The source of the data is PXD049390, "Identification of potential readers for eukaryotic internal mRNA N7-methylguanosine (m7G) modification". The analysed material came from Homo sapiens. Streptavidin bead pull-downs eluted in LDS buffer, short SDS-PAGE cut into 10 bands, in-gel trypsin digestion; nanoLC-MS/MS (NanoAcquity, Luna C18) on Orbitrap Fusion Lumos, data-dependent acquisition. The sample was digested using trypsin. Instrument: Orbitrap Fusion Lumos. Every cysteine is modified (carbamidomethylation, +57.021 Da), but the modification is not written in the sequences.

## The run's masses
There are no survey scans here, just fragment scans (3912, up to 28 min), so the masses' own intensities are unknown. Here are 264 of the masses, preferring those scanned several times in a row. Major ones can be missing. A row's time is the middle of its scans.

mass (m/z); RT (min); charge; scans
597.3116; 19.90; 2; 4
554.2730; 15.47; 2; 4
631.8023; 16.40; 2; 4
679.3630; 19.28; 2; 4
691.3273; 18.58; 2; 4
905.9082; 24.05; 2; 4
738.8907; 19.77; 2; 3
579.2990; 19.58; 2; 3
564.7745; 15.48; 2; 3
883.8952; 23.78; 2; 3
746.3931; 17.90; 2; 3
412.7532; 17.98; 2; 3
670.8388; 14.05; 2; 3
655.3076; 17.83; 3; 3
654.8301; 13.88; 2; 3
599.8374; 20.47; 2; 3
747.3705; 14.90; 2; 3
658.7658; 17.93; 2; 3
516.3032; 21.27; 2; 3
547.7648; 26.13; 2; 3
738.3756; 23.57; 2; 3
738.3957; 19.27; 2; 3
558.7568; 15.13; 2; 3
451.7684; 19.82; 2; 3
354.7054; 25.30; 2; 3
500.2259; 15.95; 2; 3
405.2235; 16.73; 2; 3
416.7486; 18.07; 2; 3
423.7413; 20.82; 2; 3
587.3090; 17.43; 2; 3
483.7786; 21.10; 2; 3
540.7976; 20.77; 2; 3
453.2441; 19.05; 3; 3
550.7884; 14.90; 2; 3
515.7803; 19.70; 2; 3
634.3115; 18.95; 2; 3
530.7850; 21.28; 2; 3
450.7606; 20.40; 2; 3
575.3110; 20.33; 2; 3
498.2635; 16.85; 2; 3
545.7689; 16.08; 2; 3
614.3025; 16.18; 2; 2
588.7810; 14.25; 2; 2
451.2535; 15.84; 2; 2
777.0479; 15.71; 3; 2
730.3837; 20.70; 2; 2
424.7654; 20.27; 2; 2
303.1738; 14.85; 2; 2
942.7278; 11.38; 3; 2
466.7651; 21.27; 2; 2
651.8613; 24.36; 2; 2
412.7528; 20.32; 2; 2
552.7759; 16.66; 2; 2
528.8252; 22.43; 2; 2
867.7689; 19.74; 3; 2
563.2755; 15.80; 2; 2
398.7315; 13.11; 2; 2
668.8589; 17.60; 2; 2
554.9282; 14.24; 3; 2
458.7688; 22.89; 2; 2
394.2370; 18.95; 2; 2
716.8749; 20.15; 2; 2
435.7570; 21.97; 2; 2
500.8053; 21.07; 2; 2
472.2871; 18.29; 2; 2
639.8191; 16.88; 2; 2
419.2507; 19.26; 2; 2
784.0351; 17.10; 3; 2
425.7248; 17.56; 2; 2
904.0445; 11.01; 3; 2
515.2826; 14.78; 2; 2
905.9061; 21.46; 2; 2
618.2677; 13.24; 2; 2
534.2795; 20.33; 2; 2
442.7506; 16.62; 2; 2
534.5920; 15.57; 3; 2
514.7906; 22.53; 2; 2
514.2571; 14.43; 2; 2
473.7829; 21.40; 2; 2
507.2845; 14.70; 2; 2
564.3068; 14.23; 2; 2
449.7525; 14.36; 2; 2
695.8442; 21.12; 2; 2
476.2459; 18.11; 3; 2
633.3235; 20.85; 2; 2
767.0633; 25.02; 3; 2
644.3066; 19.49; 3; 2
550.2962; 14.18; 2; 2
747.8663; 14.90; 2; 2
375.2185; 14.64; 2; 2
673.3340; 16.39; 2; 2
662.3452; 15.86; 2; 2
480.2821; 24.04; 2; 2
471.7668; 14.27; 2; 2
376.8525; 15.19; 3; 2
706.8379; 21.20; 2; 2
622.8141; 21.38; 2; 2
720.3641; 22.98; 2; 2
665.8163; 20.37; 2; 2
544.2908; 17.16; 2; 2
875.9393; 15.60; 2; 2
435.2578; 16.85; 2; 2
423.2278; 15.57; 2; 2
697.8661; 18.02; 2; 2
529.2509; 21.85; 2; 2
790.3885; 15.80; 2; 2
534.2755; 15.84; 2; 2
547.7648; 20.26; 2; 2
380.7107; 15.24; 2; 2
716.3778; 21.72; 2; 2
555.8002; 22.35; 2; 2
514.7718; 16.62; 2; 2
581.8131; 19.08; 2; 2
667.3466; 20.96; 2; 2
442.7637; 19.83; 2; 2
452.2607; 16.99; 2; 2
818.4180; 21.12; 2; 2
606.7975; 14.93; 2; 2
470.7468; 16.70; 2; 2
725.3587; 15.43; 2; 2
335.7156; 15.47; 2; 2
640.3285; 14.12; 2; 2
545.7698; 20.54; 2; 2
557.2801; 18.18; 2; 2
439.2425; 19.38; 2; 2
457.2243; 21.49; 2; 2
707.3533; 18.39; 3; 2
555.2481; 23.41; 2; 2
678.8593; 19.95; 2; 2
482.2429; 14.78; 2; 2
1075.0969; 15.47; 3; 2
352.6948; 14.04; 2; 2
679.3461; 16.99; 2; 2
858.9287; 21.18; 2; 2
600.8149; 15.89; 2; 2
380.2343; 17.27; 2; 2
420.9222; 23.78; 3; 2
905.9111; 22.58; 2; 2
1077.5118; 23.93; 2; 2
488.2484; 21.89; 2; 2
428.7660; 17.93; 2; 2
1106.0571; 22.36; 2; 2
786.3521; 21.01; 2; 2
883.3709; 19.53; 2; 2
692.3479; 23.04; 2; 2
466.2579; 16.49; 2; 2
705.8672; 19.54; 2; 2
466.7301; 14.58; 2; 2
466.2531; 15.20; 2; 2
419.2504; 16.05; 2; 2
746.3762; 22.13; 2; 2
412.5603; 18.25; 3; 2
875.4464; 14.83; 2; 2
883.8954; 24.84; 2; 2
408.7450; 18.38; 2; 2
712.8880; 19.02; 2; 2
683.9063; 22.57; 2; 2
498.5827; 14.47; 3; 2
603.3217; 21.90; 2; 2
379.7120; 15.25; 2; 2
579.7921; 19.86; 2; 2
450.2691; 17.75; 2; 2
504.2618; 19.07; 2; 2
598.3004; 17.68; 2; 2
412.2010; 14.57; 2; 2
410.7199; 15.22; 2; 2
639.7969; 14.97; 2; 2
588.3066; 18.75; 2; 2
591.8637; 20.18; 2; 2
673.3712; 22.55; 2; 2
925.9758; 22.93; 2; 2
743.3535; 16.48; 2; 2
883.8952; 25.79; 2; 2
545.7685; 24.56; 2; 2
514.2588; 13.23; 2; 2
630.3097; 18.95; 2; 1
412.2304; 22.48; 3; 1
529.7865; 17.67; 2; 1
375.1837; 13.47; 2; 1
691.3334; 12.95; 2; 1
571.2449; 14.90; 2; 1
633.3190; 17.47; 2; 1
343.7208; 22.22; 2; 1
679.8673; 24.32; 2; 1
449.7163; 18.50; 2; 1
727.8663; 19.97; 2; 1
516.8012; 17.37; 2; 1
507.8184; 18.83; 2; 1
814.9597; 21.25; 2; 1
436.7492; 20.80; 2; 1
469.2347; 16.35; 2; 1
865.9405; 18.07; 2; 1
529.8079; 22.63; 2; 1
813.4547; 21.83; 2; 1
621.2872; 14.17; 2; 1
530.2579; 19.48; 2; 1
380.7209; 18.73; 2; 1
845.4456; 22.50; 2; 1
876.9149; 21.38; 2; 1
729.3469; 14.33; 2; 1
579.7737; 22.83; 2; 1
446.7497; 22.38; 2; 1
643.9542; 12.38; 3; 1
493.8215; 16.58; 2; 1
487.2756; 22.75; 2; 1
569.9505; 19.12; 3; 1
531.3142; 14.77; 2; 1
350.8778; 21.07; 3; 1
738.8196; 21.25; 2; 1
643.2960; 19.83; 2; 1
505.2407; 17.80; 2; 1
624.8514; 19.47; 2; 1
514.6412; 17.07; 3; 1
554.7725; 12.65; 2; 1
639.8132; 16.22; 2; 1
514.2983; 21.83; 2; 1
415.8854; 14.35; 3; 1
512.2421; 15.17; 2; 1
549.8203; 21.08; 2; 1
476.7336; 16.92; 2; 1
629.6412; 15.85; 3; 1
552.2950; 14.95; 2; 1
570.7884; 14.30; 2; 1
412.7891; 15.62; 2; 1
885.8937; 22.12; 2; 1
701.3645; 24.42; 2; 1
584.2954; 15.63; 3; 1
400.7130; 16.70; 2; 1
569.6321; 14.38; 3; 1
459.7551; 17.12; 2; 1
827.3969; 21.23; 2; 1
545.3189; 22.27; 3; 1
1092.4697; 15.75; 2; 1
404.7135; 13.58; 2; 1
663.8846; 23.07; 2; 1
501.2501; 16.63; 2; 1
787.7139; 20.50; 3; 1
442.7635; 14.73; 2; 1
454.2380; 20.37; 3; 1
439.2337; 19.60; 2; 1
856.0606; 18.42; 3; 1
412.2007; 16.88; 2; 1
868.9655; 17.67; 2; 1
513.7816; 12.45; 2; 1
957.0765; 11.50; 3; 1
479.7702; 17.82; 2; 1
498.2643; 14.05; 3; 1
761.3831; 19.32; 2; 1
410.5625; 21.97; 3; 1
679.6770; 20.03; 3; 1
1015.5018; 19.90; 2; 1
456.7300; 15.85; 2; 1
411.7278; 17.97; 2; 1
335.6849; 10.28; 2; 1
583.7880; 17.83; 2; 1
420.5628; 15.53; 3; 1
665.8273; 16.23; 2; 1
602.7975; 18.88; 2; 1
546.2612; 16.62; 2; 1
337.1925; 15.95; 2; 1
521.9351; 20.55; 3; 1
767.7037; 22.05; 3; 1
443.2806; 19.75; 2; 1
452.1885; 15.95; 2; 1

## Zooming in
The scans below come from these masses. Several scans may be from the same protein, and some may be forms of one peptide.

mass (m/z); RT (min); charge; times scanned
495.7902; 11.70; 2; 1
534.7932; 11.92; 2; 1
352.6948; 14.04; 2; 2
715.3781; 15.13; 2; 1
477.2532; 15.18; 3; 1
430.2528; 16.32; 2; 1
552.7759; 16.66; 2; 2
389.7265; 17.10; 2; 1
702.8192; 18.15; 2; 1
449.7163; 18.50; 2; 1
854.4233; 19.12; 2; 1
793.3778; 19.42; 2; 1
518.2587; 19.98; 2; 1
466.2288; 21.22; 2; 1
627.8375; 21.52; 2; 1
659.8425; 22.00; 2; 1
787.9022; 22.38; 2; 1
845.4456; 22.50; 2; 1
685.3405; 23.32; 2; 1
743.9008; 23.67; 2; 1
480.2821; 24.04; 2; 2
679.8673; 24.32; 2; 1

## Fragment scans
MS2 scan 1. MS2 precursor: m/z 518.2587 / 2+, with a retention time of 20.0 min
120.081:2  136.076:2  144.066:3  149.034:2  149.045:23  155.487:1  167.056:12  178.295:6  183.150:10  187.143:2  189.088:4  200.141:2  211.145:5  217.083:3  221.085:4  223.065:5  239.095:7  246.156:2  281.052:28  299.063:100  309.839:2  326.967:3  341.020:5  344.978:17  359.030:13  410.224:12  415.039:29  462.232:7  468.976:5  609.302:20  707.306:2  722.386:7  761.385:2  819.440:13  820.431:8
Assignment: DTPLFSEAR
Reliability: near certain
Peak identities: 246.16 [y2]; 462.23 [y4]; 609.30 [y5]; 722.39 [y6]; 819.44 [y7]; 410.22 [y7 2+]; 217.08 [b2]; 189.09 [a2]; 120.08 [imm. F]

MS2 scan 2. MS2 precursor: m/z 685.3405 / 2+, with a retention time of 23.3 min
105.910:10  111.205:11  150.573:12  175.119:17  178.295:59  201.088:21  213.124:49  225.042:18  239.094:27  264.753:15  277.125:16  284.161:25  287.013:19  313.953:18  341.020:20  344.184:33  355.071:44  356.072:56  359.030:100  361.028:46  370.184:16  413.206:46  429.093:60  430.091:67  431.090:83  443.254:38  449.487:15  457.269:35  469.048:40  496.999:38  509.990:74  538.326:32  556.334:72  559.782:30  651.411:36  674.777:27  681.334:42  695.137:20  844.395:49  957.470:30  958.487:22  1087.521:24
Assignment: (+42.01)-AVAELYTQYNR
Reliability: near certain
Peak identities: 175.12 [y1]; 681.33 [y5]; 844.40 [y6]; 957.47 [y7]; 213.12 [b2]; 284.16 [b3]; 413.21 [b4]

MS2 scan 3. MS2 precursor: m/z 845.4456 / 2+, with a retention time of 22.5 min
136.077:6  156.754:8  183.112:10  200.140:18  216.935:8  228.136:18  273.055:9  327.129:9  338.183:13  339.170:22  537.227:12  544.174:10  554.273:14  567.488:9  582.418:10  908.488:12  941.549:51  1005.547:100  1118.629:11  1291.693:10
Assignment: QVQSEIPGSPIFLM(+15.99)K
Reliability: very likely
Peak identities: 908.49 [y8]; 1005.55 [y9]; 1118.63 [y10]; 228.14 [b2]; 941.55 [y9-CH4SO]; 338.18 [b3-H2O]; 339.17 [b3-NH3]; 200.14 [a2]

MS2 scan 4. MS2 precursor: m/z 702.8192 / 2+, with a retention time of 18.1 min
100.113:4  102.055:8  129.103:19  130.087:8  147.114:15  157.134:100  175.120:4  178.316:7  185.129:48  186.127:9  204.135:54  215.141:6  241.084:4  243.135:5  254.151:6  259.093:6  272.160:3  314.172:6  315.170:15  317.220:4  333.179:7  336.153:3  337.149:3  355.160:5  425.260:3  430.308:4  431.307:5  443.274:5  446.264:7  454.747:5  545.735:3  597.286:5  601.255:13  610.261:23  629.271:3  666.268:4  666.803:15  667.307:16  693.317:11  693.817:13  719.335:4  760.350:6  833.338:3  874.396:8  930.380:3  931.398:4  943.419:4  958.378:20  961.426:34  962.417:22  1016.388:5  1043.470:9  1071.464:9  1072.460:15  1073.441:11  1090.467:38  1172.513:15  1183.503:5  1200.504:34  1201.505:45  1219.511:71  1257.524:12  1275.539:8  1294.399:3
Assignment: no reliable match

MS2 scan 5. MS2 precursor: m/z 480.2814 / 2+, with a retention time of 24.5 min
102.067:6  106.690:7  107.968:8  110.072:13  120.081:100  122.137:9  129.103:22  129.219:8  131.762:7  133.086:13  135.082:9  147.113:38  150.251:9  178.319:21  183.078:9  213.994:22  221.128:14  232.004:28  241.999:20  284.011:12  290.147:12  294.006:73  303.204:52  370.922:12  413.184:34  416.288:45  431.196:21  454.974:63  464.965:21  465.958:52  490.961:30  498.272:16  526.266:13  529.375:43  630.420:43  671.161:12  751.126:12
Assignment: (-17.03)-QAFTLLGVK
Reliability: near certain
Peak identities: 147.11 [y1]; 303.20 [y3]; 416.29 [y4]; 529.38 [y5]; 630.42 [y6]; 183.08 [b2]; 431.20 [b4]; 129.10 [y1-H2O]; 413.18 [b4-H2O]; 526.27 [b5-H2O]; 120.08 [imm. F]

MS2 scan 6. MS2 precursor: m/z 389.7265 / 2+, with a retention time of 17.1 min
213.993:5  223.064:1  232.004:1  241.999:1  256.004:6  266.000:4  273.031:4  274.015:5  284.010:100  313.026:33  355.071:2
Assignment: VEAFKGK
Reliability: toss-up
Peak identities: none

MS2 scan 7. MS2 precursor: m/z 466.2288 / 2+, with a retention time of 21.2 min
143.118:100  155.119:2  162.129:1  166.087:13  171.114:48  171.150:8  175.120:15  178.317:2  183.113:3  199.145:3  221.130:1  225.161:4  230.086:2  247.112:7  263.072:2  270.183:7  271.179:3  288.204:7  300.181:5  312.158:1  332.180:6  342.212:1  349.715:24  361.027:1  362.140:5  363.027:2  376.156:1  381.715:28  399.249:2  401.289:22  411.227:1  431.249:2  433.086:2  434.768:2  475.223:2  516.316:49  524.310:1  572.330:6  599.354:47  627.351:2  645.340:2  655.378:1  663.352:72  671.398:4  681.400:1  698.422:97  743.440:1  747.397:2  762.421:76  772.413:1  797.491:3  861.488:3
Assignment: not identified
Seems to contain ions of: AVVM(+15.99)DLLR [z=2] - 171.11 [b2]; 175.12 [y1]; 270.18 [b3]; 288.20 [y2]; 401.29 [y3]; 516.32 [y4]; 663.35 [y5]; 762.42 [y6]; 861.49 [y7]

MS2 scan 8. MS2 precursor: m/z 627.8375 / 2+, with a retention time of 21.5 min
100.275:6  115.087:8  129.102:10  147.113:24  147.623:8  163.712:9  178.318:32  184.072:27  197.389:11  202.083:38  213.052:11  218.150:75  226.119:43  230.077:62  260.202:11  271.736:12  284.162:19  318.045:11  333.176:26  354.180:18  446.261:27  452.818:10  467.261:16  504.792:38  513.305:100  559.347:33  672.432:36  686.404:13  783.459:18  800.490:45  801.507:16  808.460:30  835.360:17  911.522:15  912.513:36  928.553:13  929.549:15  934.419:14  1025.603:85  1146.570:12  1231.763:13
Assignment: NDPQQLLLDAK
Reliability: near certain
Peak identities: 147.11 [y1]; 218.15 [y2]; 333.18 [y3]; 446.26 [y4]; 559.35 [y5]; 672.43 [y6]; 800.49 [y7]; 928.55 [y8]; 1025.60 [y9]; 513.31 [y9 2+]; 230.08 [b2]; 129.10 [y1-H2O]; 783.46 [y7-NH3]; 911.52 [y8-NH3]; 504.79 [y9-NH3 2+]; 213.05 [b2-NH3]; 202.08 [a2]; 226.12 [internal PQ]; 354.18 [internal PQQ]; 467.26 [internal PQQL]; 929.55 [y8 13C]

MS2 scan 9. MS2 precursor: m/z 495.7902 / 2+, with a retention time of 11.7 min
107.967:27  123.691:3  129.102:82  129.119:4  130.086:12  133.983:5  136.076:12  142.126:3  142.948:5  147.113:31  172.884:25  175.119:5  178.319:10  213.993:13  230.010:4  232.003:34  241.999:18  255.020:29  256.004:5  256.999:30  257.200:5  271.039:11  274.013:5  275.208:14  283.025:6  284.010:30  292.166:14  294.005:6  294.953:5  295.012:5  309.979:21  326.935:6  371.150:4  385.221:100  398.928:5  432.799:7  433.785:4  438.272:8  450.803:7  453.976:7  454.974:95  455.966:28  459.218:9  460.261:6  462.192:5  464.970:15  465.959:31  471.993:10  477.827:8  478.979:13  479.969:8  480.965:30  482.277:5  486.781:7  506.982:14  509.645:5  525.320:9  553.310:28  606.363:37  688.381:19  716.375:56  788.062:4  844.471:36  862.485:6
Assignment: RIDPAYKK
Reliability: near certain
Peak identities: 147.11 [y1]; 275.21 [y2]; 438.27 [y3]; 606.36 [y5]; 385.22 [b3]; 482.28 [b4]; 553.31 [b5]; 716.38 [b6]; 844.47 [b7]; 129.10 [y1-H2O]; 130.09 [y1-NH3]; 257.20 [y2-H2O]; 688.38 [a6]; 136.08 [imm. Y]

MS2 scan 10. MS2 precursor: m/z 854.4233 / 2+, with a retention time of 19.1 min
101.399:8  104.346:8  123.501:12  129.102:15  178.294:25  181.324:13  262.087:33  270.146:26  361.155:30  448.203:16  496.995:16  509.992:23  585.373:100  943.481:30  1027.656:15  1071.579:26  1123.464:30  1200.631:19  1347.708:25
Assignment: TCVFEKENDPTVLR
Reliability: very likely
Peak identities: 585.37 [y5]; 943.48 [y8]; 1071.58 [y9]; 1200.63 [y10]; 1347.71 [y11]; 262.09 [b2]; 361.16 [b3]; 1123.46 [b9]

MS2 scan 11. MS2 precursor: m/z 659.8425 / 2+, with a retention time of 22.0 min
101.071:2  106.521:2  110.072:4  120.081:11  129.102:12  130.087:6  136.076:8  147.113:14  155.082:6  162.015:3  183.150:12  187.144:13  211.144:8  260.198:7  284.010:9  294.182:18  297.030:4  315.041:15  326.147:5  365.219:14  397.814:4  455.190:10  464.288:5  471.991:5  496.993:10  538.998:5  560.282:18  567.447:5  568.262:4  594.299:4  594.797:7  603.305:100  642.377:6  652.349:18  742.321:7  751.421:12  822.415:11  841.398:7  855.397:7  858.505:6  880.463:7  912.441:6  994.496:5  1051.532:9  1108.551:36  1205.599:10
Assignment: LPGGNEVGMVAFK
Reliability: near certain
Peak identities: 147.11 [y1]; 294.18 [y2]; 365.22 [y3]; 464.29 [y4]; 652.35 [y6]; 751.42 [y7]; 880.46 [y8]; 994.50 [y9]; 1051.53 [y10]; 1108.55 [y11]; 1205.60 [y12]; 603.31 [y12 2+]; 211.14 [b2]; 855.40 [b9]; 129.10 [y1-H2O]; 130.09 [y1-NH3]; 594.30 [y12-H2O 2+]; 594.80 [y12-NH3 2+]; 183.15 [a2]; 155.08 [internal PG]; 326.15 [internal PGGN]; 455.19 [internal PGGNE]; 120.08 [imm. F]

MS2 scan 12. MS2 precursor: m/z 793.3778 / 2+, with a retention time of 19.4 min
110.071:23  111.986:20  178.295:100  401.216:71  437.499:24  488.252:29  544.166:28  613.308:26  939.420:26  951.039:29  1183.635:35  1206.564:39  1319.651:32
Assignment: HELSTEYIPDPER
Reliability: very likely
Peak identities: 401.22 [y3]; 1206.56 [y10]; 1319.65 [y11]; 110.07 [imm. H]

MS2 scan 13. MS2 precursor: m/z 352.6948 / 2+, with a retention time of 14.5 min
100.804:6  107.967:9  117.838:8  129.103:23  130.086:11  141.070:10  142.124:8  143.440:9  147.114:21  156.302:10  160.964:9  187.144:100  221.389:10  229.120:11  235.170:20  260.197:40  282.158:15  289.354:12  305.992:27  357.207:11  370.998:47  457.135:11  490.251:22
Assignment: none found

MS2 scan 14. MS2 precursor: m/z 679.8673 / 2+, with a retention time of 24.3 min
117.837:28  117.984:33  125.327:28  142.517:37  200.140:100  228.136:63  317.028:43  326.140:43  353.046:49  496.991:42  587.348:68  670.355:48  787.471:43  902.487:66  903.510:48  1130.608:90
Assignment: DIEGRVVENISK
Reliability: toss-up
Alternative assignments: NLDLDSIIAEVR picked at isotope +1 (long shot)
Peak identities (best match): 1130.61 [y10]; 670.36 [b6]

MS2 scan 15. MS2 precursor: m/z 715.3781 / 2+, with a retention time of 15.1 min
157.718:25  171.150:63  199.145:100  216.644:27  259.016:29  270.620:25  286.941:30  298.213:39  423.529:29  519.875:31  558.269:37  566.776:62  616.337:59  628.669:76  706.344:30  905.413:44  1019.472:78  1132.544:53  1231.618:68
Assignment: VVVLNCEPSKER
Reliability: very likely
Peak identities: 616.34 [y5]; 905.41 [y7]; 1019.47 [y8]; 1132.54 [y9]; 566.78 [y9 2+]; 1231.62 [y10]; 199.15 [b2]; 298.21 [b3]; 558.27 [y9-NH3 2+]; 171.15 [a2]

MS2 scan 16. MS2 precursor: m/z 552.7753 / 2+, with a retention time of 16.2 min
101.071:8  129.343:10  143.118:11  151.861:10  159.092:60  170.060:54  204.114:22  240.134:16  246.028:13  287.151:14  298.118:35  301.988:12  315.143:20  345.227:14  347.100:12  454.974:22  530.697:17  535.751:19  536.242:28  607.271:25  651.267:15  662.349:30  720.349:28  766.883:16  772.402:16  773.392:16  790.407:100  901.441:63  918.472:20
Assignment: WQFPAHYR
Reliability: likely
Peak identities: 790.41 [y6]; 918.47 [y7]; 315.14 [b2]; 901.44 [y7-NH3]; 298.12 [b2-NH3]; 287.15 [a2]; 101.07 [imm. Q]; 159.09 [imm. W]

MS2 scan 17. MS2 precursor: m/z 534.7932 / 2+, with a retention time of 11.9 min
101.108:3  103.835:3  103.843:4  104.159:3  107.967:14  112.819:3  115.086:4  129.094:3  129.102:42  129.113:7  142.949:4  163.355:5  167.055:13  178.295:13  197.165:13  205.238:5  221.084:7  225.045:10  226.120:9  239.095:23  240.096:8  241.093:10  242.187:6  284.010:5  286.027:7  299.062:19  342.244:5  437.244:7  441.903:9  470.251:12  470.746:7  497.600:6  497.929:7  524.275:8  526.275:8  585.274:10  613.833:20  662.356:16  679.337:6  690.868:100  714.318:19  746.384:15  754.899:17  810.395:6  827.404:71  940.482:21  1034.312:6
Assignment: KILEDAHSR
Reliability: near certain
Peak identities: 470.25 [y4]; 585.27 [y5]; 714.32 [y6]; 827.40 [y7]; 940.48 [y8]; 470.75 [y8 2+]; 242.19 [b2]; 101.11 [a1]; 526.28 [parent-NH3 2+]; 129.11 [imm. R]

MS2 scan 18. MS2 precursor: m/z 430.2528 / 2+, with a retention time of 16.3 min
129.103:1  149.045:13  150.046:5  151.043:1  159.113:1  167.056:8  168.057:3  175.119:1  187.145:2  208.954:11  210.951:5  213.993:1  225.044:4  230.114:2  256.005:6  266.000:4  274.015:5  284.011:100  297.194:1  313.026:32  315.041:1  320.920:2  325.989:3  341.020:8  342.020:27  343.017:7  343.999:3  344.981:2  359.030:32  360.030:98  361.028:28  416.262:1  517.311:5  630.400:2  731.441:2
Assignment: GATLTLQR
Reliability: very likely
Peak identities: 175.12 [y1]; 416.26 [y3]; 517.31 [y4]; 630.40 [y5]; 731.44 [y6]; 230.11 [b3]

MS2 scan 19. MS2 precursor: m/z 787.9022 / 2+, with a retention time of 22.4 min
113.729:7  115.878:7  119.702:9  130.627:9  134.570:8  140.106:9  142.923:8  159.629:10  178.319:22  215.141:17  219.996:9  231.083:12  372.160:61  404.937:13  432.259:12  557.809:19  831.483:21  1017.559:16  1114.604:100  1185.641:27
Assignment: EIM(+15.99)APWAQTVVTGR
Reliability: very likely
Peak identities: 432.26 [y4]; 831.48 [y8]; 1017.56 [y9]; 1114.60 [y10]; 557.81 [y10 2+]; 1185.64 [y11]; 372.16 [b3-H2O]; 215.14 [a2]

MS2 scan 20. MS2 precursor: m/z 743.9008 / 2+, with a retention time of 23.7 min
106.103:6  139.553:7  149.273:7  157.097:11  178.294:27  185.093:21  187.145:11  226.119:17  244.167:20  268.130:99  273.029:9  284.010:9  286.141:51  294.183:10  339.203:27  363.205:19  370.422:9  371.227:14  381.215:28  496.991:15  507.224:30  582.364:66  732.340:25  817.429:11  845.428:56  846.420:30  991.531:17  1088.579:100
Assignment: SPTIPFFDPQIPK
Reliability: near certain
Peak identities: 244.17 [y2]; 582.36 [y5]; 991.53 [y8]; 1088.58 [y9]; 185.09 [b2]; 286.14 [b3]; 268.13 [b3-H2O]; 381.22 [b4-H2O]; 157.10 [a2]; 226.12 [internal PQ]; 339.20 [internal PQI]; 507.22 [internal PFFD]; 732.34 [internal PFFDPQ]

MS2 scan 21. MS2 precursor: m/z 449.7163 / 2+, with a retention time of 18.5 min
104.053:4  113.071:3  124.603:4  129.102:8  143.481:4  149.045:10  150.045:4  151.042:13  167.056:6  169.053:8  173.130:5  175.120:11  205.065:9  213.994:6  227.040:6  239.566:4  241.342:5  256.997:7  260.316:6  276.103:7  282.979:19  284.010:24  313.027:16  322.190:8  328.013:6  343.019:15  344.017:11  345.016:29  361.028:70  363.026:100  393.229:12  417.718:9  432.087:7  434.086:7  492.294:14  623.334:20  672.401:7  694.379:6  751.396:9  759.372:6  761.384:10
Assignment: M(+15.99)GAMVAFR
Reliability: near certain
Peak identities: 175.12 [y1]; 322.19 [y2]; 393.23 [y3]; 492.29 [y4]; 623.33 [y5]; 694.38 [y6]; 751.40 [y7]; 205.07 [b2]; 276.10 [b3]; 417.72 [parent-CH4SO 2+]; 104.05 [imm. M]

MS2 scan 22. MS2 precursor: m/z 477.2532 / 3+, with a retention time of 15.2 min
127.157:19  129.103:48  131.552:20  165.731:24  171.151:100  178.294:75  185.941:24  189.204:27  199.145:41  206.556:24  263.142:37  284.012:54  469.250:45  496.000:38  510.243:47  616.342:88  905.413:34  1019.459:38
Same neutral mass as scan 15, in a different charge state and at about the same time. The peaks in common include scan 15's b2, y5, y7 and y8.
Assignment: VVVLNCEPSKER
Reliability: very likely
Peak identities: 616.34 [y5]; 905.41 [y7]; 1019.46 [y8]; 199.15 [b2]; 171.15 [a2]

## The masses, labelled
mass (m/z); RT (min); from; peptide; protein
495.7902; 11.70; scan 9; RIDPAYKK; ACACB
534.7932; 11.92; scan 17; KILEDAHSR; MYO5B
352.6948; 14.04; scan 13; unknown; -
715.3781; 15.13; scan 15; VVVLNCEPSKER; PDCD11
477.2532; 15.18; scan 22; VVVLNCEPSKER; PDCD11
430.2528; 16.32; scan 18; GATLTLQR; MYO5B
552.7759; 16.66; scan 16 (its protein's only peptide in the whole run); WQFPAHYR (uncertain); MPL, if the peptide is right (rests on one peptide)
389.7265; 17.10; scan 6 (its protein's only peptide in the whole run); VEAFKGK (uncertain); SPATA31D1, if the peptide is right (rests on one peptide)
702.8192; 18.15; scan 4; unknown; -
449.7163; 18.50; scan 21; M(+15.99)GAMVAFR; ACACB
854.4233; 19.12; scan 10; TCVFEKENDPTVLR; ACACB
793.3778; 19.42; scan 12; HELSTEYIPDPER; PDCD11
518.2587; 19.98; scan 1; DTPLFSEAR; ACACB
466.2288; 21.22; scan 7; unknown; -
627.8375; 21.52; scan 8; NDPQQLLLDAK; MYO5B
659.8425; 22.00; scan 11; LPGGNEVGMVAFK; ACACB
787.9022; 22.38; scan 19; EIM(+15.99)APWAQTVVTGR; ACACB
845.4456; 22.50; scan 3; QVQSEIPGSPIFLM(+15.99)K; ACACB
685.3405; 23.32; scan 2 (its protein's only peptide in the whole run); (+42.01)-AVAELYTQYNR; MYO5C (rests on one peptide)
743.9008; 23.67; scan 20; SPTIPFFDPQIPK; CSN2
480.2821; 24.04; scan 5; (-17.03)-QAFTLLGVK; MYO5B
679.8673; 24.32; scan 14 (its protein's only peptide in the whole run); DIEGRVVENISK (only a guess); FBXL20, if the peptide is right (rests on one peptide)

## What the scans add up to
- Scans 1, 3, 9, 10, 11, 19 and 21: 7 peptides of Acetyl-CoA carboxylase 2 (ACACB, O00763). These scans cover residues 479-493, 885-898, 1366-1373, 1395-1403, 1762-1774, 2073-2086 and 2250-2257 of its 2458 residues.
- Scans 5, 8, 17 and 18: 4 peptides of Unconventional myosin-Vb (MYO5B, Q9ULV0). These scans cover residues 310-318, 789-796, 1000-1008 and 1805-1815 of its 1848 residues.
- Scans 12, 15 and 22: 2 peptides of Protein RRP5 homolog (PDCD11, Q14690). These scans cover residues 572-584 and 594-605 of its 1871 residues.